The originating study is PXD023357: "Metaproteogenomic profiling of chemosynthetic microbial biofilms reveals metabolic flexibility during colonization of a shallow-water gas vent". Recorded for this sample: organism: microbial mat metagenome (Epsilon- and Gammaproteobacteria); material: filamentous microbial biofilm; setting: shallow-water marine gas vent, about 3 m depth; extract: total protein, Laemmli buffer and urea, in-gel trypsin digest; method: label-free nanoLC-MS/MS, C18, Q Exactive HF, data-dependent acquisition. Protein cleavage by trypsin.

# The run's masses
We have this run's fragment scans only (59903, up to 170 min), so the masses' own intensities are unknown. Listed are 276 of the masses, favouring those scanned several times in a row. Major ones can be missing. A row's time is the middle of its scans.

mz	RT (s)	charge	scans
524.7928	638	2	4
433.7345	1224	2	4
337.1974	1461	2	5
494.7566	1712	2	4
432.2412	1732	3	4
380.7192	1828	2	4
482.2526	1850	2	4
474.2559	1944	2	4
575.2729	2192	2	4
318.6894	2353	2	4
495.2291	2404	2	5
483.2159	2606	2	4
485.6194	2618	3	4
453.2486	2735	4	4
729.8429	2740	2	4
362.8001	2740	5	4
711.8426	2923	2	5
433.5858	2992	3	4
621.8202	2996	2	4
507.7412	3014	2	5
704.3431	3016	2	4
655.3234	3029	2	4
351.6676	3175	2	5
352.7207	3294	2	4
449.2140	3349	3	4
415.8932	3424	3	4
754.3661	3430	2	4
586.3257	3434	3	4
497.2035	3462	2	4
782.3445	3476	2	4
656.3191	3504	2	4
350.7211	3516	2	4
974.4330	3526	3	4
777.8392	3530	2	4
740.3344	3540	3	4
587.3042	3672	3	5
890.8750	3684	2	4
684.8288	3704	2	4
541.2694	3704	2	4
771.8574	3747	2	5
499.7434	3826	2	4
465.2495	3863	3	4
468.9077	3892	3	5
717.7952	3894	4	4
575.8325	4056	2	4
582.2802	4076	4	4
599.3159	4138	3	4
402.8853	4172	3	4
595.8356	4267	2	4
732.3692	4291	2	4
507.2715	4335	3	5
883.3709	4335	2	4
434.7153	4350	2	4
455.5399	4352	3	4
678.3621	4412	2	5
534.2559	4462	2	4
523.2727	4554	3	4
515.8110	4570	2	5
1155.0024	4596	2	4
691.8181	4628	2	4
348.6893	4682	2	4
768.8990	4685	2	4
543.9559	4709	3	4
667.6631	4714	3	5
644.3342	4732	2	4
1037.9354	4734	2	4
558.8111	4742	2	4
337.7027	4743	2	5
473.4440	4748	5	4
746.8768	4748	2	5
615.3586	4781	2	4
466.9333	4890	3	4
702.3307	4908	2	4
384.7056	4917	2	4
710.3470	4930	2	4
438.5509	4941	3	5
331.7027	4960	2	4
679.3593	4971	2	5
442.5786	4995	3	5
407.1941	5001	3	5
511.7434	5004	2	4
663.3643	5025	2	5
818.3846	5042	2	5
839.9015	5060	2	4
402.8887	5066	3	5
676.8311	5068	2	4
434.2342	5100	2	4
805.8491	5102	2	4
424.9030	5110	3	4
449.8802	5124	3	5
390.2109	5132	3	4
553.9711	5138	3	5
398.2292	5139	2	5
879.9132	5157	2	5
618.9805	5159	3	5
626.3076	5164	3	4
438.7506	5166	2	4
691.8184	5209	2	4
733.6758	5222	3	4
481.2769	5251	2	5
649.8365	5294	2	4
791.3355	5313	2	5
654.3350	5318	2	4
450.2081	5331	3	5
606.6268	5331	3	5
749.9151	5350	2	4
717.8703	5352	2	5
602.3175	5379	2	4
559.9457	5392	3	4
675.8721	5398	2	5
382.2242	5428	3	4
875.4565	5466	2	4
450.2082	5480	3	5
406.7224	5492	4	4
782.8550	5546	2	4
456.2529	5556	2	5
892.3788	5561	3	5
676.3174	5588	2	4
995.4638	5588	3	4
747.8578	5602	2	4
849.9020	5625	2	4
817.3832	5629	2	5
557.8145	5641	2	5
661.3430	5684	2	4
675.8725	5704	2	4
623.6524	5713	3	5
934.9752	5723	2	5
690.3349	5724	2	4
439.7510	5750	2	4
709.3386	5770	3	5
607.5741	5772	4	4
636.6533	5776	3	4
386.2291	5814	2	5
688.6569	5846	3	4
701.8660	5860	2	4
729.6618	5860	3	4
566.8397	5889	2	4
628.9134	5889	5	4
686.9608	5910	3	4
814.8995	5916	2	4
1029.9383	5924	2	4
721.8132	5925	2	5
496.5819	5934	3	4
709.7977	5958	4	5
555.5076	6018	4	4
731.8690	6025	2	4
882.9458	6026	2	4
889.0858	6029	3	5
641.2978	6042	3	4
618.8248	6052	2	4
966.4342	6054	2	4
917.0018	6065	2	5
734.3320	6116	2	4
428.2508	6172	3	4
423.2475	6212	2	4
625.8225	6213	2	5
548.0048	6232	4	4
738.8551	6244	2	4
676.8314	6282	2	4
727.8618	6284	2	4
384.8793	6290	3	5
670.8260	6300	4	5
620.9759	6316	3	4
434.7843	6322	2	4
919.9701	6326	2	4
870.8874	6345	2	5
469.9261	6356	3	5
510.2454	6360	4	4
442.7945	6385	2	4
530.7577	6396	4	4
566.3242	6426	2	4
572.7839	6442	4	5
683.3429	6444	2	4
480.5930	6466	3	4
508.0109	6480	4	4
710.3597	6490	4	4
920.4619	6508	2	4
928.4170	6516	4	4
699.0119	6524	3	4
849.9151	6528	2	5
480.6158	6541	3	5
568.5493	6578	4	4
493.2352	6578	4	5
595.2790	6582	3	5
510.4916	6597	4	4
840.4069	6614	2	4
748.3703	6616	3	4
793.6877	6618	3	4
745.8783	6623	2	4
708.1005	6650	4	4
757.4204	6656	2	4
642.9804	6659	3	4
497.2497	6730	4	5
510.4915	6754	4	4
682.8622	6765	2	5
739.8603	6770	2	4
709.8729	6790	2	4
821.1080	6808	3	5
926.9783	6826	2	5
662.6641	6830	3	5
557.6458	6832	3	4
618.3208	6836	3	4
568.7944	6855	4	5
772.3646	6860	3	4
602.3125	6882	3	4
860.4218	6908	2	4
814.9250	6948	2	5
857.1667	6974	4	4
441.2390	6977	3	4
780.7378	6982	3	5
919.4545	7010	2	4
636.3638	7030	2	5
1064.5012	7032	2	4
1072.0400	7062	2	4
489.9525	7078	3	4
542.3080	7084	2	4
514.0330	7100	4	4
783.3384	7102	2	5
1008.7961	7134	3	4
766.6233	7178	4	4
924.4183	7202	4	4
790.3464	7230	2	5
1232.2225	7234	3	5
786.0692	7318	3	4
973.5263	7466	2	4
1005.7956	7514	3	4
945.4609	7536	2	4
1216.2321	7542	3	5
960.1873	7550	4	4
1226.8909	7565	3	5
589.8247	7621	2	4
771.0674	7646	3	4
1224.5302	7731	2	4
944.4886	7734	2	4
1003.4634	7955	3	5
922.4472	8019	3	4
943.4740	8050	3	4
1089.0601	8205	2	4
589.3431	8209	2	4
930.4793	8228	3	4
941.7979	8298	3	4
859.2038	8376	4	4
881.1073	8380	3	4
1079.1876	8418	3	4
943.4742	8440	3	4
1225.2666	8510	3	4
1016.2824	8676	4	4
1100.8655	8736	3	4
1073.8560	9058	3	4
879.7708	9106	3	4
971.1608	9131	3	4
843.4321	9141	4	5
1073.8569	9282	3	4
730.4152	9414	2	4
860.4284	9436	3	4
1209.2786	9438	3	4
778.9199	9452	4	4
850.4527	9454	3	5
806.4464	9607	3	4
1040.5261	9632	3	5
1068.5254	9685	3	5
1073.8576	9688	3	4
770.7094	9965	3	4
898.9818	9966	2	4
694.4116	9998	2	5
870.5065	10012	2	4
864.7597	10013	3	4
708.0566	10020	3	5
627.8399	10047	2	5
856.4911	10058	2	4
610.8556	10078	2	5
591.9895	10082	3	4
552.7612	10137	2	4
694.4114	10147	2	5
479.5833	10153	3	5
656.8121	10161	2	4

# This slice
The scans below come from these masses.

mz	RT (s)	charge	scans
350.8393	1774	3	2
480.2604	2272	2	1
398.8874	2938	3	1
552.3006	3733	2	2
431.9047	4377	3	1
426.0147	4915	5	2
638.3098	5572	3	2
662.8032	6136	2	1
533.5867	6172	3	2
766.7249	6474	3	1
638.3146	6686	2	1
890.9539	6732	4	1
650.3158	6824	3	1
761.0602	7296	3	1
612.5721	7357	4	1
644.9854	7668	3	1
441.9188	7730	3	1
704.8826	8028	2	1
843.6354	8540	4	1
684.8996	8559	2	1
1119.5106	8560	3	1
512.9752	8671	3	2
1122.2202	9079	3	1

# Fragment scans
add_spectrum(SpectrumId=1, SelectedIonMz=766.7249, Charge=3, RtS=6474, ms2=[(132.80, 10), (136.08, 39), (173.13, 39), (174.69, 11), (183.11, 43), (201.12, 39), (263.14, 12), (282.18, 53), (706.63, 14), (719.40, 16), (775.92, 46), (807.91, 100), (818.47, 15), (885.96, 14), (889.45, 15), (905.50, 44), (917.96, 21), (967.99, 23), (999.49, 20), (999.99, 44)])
Candidates:
  VTVYGYPM[+15.9949]GGHTISVSTGIVSR with an M+1 precursor 0.80
Assignments:
ion	m/z
y16++	807.91
b3-H2O	282.18
y16-CH4SO++	775.92
y19++ M+1	999.99
y9	905.50
b2-H2O	183.11
imm. Y	136.08
a2	173.13
b2	201.12
y18++	917.96
y19++	999.49
y7	719.40
y17++	889.45
y8	818.47
y18-CH4SO++	885.96
internal VY	263.14

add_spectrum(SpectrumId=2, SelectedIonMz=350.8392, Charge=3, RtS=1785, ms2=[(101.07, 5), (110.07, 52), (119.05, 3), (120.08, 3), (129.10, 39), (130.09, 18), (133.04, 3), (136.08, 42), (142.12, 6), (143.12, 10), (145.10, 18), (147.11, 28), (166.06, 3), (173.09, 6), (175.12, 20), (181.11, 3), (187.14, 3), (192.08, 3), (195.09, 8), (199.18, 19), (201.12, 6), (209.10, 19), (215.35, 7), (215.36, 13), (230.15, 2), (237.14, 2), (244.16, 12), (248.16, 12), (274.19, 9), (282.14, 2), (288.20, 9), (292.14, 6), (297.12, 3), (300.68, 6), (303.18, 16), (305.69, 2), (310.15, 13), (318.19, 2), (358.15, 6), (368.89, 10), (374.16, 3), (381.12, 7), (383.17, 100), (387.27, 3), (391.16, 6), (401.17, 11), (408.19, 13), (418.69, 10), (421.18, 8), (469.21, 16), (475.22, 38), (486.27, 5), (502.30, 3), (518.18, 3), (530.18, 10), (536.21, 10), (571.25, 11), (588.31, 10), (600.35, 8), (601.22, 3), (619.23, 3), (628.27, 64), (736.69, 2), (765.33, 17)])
Candidates:
  LTAHGYC[+57.0215]TK 0.99
Assignments:
ion	m/z
y6++	383.17
y5	628.27
imm. H	110.07
imm. Y	136.08
y1-H2O	129.10
y1	147.11
internal AH	209.10
internal TA-CO	145.10
y1-NH3	130.09
y6	765.33
y8++	469.21
y3	408.19
internal TAH	310.15
y2	248.16
y4	571.25
y7++	418.69
internal HG	195.09
internal GYC[+57.0215]	381.12
internal TA	173.09
internal HGY	358.15
y3-NH3	391.16
internal TAH-H2O	292.14
imm. C(cam)	133.04
a2	187.14
internal HGYC[+57.0215]	518.18
internal AH-CO	181.11
y6-H2O++	374.16
y2-H2O	230.15

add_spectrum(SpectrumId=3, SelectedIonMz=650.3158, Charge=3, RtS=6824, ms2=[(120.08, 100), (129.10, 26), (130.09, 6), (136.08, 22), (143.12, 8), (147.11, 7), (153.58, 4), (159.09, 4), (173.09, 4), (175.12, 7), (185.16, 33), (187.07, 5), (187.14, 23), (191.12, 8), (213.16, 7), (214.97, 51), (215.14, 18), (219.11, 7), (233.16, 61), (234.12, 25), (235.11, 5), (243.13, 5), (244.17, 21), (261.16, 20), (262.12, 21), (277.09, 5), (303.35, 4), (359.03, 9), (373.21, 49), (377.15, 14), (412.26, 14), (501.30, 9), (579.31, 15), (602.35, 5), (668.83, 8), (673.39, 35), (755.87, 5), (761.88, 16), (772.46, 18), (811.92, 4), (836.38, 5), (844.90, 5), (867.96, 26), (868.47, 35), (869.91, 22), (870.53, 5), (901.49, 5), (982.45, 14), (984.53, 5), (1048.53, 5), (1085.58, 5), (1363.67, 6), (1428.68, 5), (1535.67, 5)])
Candidates:
  LFNFDYTM[+15.9949]EVATKPEK 0.99
Assignments:
ion	m/z
imm. F	120.08
a2	233.16
y3	373.21
y6	673.39
y1-H2O	129.10
internal FN-CO	234.12
imm. Y	136.08
internal FN	262.12
b2	261.16
y7	772.46
internal NFD	377.15
y4	501.30
y1	147.11
y1-NH3	130.09
y12-CH4SO	1363.67
y5	602.35
y14-NH3++	836.38
internal M[+15.9949]E	277.09
y10-CH4SO	1085.58
y9-CH4SO	984.53
y14++	844.90
y9	1048.53
y8	901.49
internal AT	173.09

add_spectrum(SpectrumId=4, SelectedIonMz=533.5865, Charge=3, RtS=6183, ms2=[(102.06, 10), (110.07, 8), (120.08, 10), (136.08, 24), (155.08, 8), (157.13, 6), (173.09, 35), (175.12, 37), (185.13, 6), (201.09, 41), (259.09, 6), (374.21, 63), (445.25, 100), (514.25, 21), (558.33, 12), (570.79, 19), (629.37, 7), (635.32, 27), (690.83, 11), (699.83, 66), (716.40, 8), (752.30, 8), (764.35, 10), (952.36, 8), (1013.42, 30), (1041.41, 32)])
Candidates: none found

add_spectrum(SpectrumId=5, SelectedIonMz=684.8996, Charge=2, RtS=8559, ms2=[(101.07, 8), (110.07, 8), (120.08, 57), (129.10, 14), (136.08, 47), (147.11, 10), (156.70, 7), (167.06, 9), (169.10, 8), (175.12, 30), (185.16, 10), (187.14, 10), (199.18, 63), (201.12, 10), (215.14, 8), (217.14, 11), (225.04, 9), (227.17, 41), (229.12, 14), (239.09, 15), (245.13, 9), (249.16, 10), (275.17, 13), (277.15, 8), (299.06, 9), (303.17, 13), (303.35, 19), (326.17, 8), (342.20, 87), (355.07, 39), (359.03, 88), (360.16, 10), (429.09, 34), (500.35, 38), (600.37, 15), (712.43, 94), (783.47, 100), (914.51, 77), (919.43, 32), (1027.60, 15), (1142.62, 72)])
Candidates:
  LLDLMAPDIIVR 0.99
Assignments:
ion	m/z
y7	783.47
y6	712.43
b3	342.20
y8	914.51
y10	1142.62
a2	199.18
b2	227.17
y4	500.35
y1	175.12
y9	1027.60
internal LD	229.12
internal LM-CO	217.14
internal DLM	360.16
internal LD-CO	201.12
internal LM	245.13
internal PDI	326.17
internal AP	169.10

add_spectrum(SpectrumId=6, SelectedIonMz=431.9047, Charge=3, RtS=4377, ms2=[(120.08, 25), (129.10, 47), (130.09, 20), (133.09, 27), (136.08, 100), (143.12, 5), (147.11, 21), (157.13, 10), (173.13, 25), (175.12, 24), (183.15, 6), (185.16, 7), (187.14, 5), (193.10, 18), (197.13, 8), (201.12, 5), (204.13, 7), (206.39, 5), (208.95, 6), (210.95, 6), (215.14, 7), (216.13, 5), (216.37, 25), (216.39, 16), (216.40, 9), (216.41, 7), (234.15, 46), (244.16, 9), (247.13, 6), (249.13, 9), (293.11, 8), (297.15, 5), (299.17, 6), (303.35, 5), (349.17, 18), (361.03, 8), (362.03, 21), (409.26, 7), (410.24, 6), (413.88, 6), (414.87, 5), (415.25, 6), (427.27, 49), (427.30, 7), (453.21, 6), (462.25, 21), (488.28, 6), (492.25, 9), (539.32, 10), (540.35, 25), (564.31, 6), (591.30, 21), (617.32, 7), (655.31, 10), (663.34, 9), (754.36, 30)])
Candidates:
  KGQLLYEIDSK 0.50
  KGQILYEIDSK 0.50
Assignments (best match):
ion	m/z
imm. Y	136.08
b4	427.27
y1-H2O	129.10
y2	234.15
y6	754.36
b5	540.35
y4	462.25
y5	591.30
y1	147.11
y1-NH3	130.09
y3	349.17
internal YE	293.11
b4-H2O	409.26
b4-NH3	410.24
internal GQL	299.17
y2-H2O	216.13
b3-NH3	297.15

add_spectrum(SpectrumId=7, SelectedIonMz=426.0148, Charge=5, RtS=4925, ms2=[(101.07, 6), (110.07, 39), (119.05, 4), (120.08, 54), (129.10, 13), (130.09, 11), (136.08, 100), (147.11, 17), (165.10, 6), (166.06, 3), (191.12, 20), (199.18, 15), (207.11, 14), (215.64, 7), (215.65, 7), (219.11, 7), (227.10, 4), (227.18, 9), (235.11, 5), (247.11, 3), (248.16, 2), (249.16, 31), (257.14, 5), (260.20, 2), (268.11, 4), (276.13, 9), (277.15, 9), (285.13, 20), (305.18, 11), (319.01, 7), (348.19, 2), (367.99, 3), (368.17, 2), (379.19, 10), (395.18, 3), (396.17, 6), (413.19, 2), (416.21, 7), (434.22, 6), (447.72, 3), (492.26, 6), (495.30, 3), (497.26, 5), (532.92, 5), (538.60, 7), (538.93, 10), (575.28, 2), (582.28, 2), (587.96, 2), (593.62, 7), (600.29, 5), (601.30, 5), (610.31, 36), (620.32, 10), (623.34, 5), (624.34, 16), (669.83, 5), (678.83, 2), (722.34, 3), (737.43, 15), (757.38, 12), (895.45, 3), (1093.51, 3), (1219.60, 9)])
Candidates:
  LYAFQFHPEVHHSVEGTK 0.99
Assignments:
ion	m/z
imm. Y	136.08
imm. F	120.08
imm. H	110.07
y11++	610.31
a2	249.16
internal AF-CO	191.12
internal FH	285.13
y1	147.11
internal YA-CO	207.11
y1-H2O	129.10
y7	757.38
y1-NH3	130.09
y3	305.18
y7++	379.19
y6	620.32
internal FQ	276.13
y11	1219.60
b2	277.15
y15+++	593.62
internal AF	219.11
y4-H2O	416.21
y4	434.22
imm. Q	101.07
internal YA	235.11
y12-H2O++	669.83
y9++	497.26
y11-H2O++	601.30
internal FH-CO	257.14
internal PEVHH	600.29
internal PE	227.10
y8++	447.72
y12++	678.83
internal QFH	413.19
y2	248.16
b3	348.19

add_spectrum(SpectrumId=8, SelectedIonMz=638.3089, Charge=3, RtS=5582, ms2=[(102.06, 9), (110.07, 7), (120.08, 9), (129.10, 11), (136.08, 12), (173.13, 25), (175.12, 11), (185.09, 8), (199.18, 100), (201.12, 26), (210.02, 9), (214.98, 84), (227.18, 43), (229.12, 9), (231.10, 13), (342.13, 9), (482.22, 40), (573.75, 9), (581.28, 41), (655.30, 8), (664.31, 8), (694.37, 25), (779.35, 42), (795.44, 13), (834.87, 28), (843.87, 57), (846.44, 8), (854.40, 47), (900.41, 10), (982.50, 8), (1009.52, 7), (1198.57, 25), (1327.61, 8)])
Candidates:
  LLETEETN[+0.9840]KC[+57.0215]IVFC[+57.0215]R 0.95
Assignments:
ion	m/z
a2	199.18
y13++	843.87
y6	854.40
b2	227.18
y12++	779.35
y4	581.28
y3	482.22
y13-H2O++	834.87
y9	1198.57
y5	694.37
internal ET	231.10
y1	175.12
y14++	900.41
imm. F	120.08
imm. E	102.06
y7	982.50
y10++	664.31
y10-H2O++	655.30
y10	1327.61

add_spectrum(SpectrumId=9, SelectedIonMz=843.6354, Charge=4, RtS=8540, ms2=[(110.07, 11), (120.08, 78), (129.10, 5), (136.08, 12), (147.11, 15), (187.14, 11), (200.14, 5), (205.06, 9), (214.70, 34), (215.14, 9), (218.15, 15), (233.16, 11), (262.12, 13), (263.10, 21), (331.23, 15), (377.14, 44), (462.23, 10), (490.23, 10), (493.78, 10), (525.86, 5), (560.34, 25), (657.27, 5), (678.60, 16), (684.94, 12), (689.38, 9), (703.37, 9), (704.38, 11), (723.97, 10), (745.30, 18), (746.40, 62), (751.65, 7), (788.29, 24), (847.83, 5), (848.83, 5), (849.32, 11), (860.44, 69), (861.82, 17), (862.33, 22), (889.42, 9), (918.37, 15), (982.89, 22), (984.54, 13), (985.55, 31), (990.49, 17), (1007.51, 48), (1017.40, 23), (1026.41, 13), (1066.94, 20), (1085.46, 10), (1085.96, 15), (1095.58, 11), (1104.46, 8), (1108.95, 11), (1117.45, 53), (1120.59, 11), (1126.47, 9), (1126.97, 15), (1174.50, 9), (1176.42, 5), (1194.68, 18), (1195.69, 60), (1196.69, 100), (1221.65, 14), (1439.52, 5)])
Candidates:
  M[+15.9949]GNEYTHPDDFDHFIESVTLFNGETQLAK 0.99
Assignments:
ion	m/z
imm. F	120.08
y8	860.44
y7	746.40
b19-H2O++	1117.45
y9	1007.51
y5	560.34
b13++	788.29
b17-H2O++	1017.40
b14++ M+1	862.33
b16++	982.89
internal DF	263.10
b18-H2O++	1066.94
b14++	861.82
y9-NH3	990.49
y1	147.11
y3	331.23
y2	218.15
b15++	918.37
b19++ M+1	1126.97
y11	1221.65
internal FN	262.12
b17++	1026.41
imm. Y	136.08
imm. H	110.07
y10	1120.59
b7	849.32
internal TL-CO	187.14
y13++	704.38
b2	205.06
b19++	1126.47
y6	689.38
internal TL	215.14
y2-H2O	200.14
y1-H2O	129.10
b10	1176.42
b13+++	525.86

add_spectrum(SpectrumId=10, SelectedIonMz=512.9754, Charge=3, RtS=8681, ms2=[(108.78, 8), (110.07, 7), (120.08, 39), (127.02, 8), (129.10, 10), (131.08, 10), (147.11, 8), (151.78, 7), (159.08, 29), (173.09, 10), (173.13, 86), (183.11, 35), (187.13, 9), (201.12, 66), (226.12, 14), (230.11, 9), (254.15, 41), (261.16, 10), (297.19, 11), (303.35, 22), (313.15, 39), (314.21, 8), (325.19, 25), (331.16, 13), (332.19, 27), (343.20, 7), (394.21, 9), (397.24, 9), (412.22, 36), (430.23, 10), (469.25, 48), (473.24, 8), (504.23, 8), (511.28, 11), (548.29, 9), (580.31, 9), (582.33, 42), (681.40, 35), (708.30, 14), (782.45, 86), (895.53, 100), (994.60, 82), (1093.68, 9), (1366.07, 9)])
Candidates:
  ISAATVVLTVLHAGGK 0.99
Assignments:
ion	m/z
y9	895.53
y8	782.45
a2	173.13
y10	994.60
b2	201.12
y5	469.25
y6	582.33
b3-H2O	254.15
b2-H2O	183.11
y7	681.40
internal SA	159.08
y4	332.19
b4-H2O	325.19
internal SAAT	331.16
y3	261.16
y3++	131.08
internal AT	173.09
y1-H2O	129.10
y11	1093.68
internal SAA	230.11
internal VLT	314.21
y1	147.11
imm. H	110.07
b4	343.20

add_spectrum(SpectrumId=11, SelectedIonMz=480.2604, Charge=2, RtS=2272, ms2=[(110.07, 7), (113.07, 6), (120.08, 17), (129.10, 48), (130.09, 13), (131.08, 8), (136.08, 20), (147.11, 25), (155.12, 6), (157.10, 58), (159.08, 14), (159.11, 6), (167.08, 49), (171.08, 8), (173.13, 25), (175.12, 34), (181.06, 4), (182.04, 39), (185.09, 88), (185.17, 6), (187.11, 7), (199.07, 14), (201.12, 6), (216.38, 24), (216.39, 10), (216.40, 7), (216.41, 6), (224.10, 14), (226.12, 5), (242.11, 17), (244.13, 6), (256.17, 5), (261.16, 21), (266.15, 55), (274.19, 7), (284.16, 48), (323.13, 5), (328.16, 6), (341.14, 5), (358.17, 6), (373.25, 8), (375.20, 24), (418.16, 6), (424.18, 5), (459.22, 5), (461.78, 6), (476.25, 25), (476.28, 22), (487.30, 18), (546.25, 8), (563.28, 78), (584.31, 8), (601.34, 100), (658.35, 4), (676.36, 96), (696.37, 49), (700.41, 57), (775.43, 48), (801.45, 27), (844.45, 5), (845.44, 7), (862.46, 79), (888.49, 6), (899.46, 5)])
Candidates:
  PSVLSTNNK 0.99
Assignments:
ion	m/z
y6	676.36
b2	185.09
y8	862.46
y5	563.28
a2	157.10
b3-H2O	266.15
b2-H2O	167.08
y1-H2O	129.10
b3	284.16
y7	775.43
y4	476.25
internal LS-CO	173.13
y1	147.11
y3	375.20
y2	261.16
y1-NH3	130.09
y5-NH3	546.25
internal SV	187.11
y8-NH3	845.44
y3-NH3	358.17
internal LS	201.12
internal SV-CO	159.11
y2-NH3	244.13
y4-NH3	459.22
y8-H2O	844.45
a3	256.17
y6-H2O	658.35

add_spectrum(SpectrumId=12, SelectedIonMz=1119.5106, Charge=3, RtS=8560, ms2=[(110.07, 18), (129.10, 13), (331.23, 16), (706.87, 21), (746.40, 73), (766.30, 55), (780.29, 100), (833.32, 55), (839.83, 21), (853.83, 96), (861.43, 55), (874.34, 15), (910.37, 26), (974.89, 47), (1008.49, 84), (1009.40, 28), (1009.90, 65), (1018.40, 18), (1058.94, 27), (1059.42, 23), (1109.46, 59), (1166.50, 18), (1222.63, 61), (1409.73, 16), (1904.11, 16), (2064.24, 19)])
Candidates:
  MGNEYTHPDDFDHFIESVTLFN[+0.9840]GETQLAK 0.90
Assignments:
ion	m/z
b13++	780.29
b14++	853.83
y9	1008.49
y7	746.40
b17-NH3++	1009.90
y11	1222.63
b19-H2O++	1109.46
y8	861.43
b7	833.32
b16++	974.89
b17-H2O++	1009.40
b18-H2O++	1058.94
b15++	910.37
b18-NH3++	1059.42
b20-NH3++	1166.50
imm. H	110.07
b17++	1018.40
y3	331.23
y1-H2O	129.10

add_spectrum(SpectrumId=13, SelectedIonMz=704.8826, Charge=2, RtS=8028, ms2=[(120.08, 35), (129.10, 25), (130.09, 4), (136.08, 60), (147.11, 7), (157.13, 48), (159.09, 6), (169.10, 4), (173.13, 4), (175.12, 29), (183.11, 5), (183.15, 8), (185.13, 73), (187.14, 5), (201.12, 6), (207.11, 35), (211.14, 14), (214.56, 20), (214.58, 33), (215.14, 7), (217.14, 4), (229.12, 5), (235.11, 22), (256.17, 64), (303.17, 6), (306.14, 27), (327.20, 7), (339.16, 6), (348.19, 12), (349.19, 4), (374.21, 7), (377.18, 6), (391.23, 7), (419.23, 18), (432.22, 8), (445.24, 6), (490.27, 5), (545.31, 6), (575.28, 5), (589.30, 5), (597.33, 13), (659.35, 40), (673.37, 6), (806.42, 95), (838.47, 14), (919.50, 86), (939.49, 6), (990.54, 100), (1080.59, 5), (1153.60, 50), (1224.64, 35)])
Candidates:
  ALAFSLFNLQER 0.99
Assignments:
ion	m/z
y6	806.42
y7	919.50
b2	185.13
b3	256.17
y9	1153.60
a2	157.13
y5	659.35
internal FS-CO	207.11
y10	1224.64
imm. F	120.08
y1	175.12
internal AFS	306.14
internal FS	235.11
internal LAFS	419.23
internal FSL	348.19
y3	432.22
y4	545.31
internal SL	201.12
internal SL-H2O	183.11
b5	490.27
internal SL-CO	173.13

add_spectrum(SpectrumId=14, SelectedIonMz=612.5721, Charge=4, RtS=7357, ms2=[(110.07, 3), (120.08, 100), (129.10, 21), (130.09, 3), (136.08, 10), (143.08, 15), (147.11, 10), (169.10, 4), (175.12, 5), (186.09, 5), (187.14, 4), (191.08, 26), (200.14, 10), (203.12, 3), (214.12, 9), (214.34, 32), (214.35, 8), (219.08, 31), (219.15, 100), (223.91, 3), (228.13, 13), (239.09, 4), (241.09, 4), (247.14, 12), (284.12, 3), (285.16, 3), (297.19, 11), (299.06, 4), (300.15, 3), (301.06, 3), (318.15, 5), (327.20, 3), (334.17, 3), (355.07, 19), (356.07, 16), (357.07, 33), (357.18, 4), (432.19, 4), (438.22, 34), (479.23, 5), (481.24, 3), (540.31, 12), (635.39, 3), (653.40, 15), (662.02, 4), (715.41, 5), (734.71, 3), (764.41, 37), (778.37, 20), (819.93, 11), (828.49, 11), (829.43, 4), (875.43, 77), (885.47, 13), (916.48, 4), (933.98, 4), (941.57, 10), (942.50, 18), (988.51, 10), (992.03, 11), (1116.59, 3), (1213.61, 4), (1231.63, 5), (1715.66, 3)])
Candidates: unidentified

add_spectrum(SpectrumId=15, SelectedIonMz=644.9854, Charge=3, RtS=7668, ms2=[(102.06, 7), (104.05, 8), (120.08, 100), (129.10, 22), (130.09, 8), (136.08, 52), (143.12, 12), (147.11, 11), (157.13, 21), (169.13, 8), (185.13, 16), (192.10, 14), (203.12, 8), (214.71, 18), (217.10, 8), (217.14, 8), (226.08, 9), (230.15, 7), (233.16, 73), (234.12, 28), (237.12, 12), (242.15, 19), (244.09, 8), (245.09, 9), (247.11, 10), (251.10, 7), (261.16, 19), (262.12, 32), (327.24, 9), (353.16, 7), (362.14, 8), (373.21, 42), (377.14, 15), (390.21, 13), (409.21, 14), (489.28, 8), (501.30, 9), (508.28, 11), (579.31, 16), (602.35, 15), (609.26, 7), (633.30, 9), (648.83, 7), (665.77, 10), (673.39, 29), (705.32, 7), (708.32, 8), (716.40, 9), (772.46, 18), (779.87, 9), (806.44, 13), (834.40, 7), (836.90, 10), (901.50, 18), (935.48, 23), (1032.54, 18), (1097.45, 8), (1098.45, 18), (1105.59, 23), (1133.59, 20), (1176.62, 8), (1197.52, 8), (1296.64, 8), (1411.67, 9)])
Relative to scan 3, this peptide measures about 15.99 Da lighter. Recurring here: scan 3's b2, y1, y3, y4, y5, y6, y7 and y8. Moved by the same mass, divided by the ion's charge: that scan's y9 to 1032.54, y14++ to 836.90.
Candidates:
  LFNFDYTMEVATKPEK 0.99
Assignments:
ion	m/z
imm. F	120.08
a2	233.16
imm. Y	136.08
y3	373.21
internal FN	262.12
y6	673.39
internal FN-CO	234.12
y1-H2O	129.10
y10	1133.59
b2	261.16
y4-H2O++	242.15
y7	772.46
y8	901.50
y9	1032.54
y5	602.35
internal NFD	377.14
y1	147.11
y14++	836.90
y12	1411.67
y4	501.30
y13++	779.87
imm. M	104.05
y11	1296.64
internal TME	362.14
y1-NH3	130.09
internal TK	230.15
y11++	648.83
imm. E	102.06

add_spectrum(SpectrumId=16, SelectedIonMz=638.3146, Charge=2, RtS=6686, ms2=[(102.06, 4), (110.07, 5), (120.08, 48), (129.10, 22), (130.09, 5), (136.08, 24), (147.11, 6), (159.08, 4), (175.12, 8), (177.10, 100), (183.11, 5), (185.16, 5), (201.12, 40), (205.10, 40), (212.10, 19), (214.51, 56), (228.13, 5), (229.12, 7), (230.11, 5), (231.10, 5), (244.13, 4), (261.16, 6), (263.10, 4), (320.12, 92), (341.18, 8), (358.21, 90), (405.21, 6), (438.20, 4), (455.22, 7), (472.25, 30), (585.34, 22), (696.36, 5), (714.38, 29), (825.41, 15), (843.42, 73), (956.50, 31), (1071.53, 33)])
Candidates:
  GFDIEELNPNK 0.99
Assignments:
ion	m/z
a2	177.10
b3	320.12
y3	358.21
y7	843.42
imm. F	120.08
b2	205.10
internal DI-CO	201.12
y9	1071.53
y8	956.50
y4	472.25
y6	714.38
y5	585.34
y1-H2O	129.10
internal NP	212.10
y7-H2O	825.41
y3-NH3	341.18
internal DI	229.12
y4-NH3	455.22
y1	147.11
y2	261.16
internal LN	228.13
y1-NH3	130.09
y6-H2O	696.36
internal FD	263.10
y2-NH3	244.13
imm. E	102.06

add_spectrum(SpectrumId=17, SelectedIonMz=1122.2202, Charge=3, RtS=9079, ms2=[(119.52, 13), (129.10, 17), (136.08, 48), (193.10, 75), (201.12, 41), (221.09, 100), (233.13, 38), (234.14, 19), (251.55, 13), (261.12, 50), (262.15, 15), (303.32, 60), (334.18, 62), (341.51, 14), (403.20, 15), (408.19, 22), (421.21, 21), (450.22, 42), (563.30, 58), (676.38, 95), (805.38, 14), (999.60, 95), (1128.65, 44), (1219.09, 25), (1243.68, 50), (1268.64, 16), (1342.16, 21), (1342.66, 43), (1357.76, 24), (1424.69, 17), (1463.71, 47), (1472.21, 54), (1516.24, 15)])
Candidates:
  GYLSPYFVTNTDKMTC[+57.0215]EIDEP[+15.9949]LILLTDAK with an M+1 precursor 0.90
Assignments:
ion	m/z
b2	221.09
y9	999.60
a2	193.10
b3	334.18
y25++	1472.21
y11	1243.68
internal PY	261.12
imm. Y	136.08
y25-NH3++	1463.71
y10	1128.65
y23++ M+1	1342.66
y2-NH3	201.12
internal PY-CO	233.13
y21++	1219.09
internal PYF	408.19
y23++	1342.16
b4	421.21
y1-H2O	129.10
y22++	1268.64
b4-H2O	403.20
b26++	1516.24

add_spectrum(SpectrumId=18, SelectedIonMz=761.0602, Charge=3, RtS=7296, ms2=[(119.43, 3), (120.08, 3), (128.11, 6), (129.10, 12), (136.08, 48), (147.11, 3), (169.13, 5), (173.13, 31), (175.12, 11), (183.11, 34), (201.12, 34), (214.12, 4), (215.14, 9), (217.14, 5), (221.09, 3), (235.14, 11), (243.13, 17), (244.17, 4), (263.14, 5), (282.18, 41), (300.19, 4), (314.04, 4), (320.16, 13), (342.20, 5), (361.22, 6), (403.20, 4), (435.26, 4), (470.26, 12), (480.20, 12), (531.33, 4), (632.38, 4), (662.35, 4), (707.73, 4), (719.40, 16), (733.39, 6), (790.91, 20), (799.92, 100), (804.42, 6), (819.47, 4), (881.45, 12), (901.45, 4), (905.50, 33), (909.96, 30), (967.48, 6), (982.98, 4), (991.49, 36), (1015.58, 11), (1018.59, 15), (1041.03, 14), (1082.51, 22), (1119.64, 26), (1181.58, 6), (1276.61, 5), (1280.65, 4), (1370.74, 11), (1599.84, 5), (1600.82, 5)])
Candidates:
  VTVYGYPMGGHTISVSTGIVSR 0.99
Assignments:
ion	m/z
y16++	799.92
imm. Y	136.08
b3-H2O	282.18
y19++	991.49
b2-H2O	183.11
b2	201.12
y9	905.50
a2	173.13
y18++	909.96
y11	1119.64
y16-H2O++	790.91
y7	719.40
y10	1018.59
y20++	1041.03
internal VYG	320.16
y17++	881.45
internal PMGGH	480.20
internal VY-CO	235.14
y1	175.12
y14	1370.74
internal TI	215.14
y3	361.22
internal VY	263.14
y6	632.38
b3	300.19
y5	531.33
y19-NH3++	982.98
y18-NH3++	901.45
internal YG	221.09

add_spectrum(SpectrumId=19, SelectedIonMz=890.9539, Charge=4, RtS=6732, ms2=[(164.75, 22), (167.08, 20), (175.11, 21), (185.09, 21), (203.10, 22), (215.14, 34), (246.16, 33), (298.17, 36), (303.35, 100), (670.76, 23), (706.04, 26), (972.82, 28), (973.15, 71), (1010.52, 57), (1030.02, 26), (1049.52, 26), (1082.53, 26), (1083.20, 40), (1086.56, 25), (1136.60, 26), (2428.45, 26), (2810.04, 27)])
Candidates: no peptide assigned

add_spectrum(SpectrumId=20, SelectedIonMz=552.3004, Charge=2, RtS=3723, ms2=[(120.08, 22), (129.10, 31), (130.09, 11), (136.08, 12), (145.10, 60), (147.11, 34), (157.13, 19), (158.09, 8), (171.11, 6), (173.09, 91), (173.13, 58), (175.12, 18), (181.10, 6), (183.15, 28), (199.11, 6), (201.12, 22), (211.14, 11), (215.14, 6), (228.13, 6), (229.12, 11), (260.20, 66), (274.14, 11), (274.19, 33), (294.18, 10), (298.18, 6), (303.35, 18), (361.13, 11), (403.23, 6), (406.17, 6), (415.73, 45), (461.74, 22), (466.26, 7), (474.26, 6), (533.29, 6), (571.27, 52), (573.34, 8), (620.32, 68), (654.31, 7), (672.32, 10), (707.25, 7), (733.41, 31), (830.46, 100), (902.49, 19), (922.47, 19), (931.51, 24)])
Candidates:
  TATPLSSADIK 0.99
Assignments:
ion	m/z
y8	830.46
b2	173.09
y6	620.32
y2	260.20
a2	145.10
internal LS-CO	173.13
internal PLSSAD	571.27
y8++	415.73
y1	147.11
y7	733.41
y1-H2O	129.10
internal PL-CO	183.15
y9	931.51
internal LS	201.12
b3	274.14
internal PL	211.14
internal SSAD	361.13
internal DI	229.12
y1-NH3	130.09
y9++	466.26
internal TP-H2O	181.10
internal TP-CO	171.11
y5	533.29
internal TP	199.11
internal PLS	298.18

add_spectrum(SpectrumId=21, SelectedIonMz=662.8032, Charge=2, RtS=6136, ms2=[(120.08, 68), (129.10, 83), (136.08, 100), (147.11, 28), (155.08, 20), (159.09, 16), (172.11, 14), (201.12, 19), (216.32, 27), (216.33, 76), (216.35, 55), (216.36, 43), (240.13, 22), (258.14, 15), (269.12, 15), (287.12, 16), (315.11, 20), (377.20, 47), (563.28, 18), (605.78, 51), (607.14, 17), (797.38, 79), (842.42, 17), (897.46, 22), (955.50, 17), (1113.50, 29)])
Candidates:
  GGPGC[+57.0215]VSFWTEK 0.99
Assignments:
ion	m/z
y1-H2O	129.10
y6	797.38
imm. F	120.08
y10++	605.78
y3	377.20
y9	1113.50
y1	147.11
internal PGC[+57.0215]	315.11
y4	563.28
imm. W	159.09
b4	269.12
y2-H2O	258.14

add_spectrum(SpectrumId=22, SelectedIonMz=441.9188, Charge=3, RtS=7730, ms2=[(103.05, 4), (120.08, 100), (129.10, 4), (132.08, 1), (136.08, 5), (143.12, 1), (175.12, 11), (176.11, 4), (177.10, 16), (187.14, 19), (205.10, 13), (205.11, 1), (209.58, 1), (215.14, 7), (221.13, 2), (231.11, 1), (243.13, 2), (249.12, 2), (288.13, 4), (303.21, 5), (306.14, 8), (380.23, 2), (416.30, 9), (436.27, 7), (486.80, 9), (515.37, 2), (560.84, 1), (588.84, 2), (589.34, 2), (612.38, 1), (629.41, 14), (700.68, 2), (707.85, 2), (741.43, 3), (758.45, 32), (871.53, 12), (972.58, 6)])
Candidates: no peptide assigned

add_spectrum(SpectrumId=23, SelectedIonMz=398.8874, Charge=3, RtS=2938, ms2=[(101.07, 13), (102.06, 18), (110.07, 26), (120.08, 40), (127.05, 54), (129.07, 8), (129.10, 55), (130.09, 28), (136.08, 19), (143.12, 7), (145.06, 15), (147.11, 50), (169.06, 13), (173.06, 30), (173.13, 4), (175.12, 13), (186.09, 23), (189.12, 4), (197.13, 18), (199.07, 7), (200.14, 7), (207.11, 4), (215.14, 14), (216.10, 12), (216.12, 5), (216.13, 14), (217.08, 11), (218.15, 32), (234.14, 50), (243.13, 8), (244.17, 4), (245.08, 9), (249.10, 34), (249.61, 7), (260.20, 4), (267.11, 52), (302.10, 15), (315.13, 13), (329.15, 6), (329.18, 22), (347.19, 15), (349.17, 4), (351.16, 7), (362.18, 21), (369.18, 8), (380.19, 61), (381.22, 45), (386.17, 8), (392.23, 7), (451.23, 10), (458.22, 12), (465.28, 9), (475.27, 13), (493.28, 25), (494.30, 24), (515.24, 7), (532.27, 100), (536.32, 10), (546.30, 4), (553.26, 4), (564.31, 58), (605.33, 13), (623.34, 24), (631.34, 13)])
Candidates:
  EHILAVGQEAK 0.99
Assignments:
ion	m/z
y5	532.27
b3	380.19
b5	564.31
y1-H2O	129.10
b2	267.11
y1	147.11
b2-H2O	249.10
y2	218.15
y1-NH3	130.09
imm. H	110.07
b4	493.28
internal GQ	186.09
y3-H2O	329.18
b3-H2O	362.18
a1	102.06
y3	347.19
imm. Q	101.07
b4-H2O	475.27
internal GQE	315.13
y6	631.34
y4-NH3	458.22
a5	536.32
a4	465.28
internal GQEA	386.17
y5-NH3	515.24
y2-H2O	200.14
internal QEA	329.15
b5-H2O	546.30

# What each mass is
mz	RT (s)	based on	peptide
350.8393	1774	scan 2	LTAHGYC[+57.0215]TK
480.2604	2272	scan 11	PSVLSTNNK
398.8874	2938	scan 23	EHILAVGQEAK
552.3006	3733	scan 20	TATPLSSADIK
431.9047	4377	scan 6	KGQLLYEIDSK (I or L uncertain)
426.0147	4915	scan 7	LYAFQFHPEVHHSVEGTK
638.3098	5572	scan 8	LLETEETN[+0.9840]KC[+57.0215]IVFC[+57.0215]R
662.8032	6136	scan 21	GGPGC[+57.0215]VSFWTEK
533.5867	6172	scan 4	no label
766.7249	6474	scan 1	VTVYGYPM[+15.9949]GGHTISVSTGIVSR with an M+1 precursor (uncertain)
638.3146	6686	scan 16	GFDIEELNPNK
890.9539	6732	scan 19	no label
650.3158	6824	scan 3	LFNFDYTM[+15.9949]EVATKPEK
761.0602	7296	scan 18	VTVYGYPMGGHTISVSTGIVSR
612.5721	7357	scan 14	no label
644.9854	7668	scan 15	LFNFDYTMEVATKPEK
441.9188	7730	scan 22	no label
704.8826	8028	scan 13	ALAFSLFNLQER
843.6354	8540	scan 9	M[+15.9949]GNEYTHPDDFDHFIESVTLFNGETQLAK
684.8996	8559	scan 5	LLDLMAPDIIVR
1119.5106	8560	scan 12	MGNEYTHPDDFDHFIESVTLFN[+0.9840]GETQLAK
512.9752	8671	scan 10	ISAATVVLTVLHAGGK
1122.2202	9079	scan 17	GYLSPYFVTNTDKMTC[+57.0215]EIDEP[+15.9949]LILLTDAK with an M+1 precursor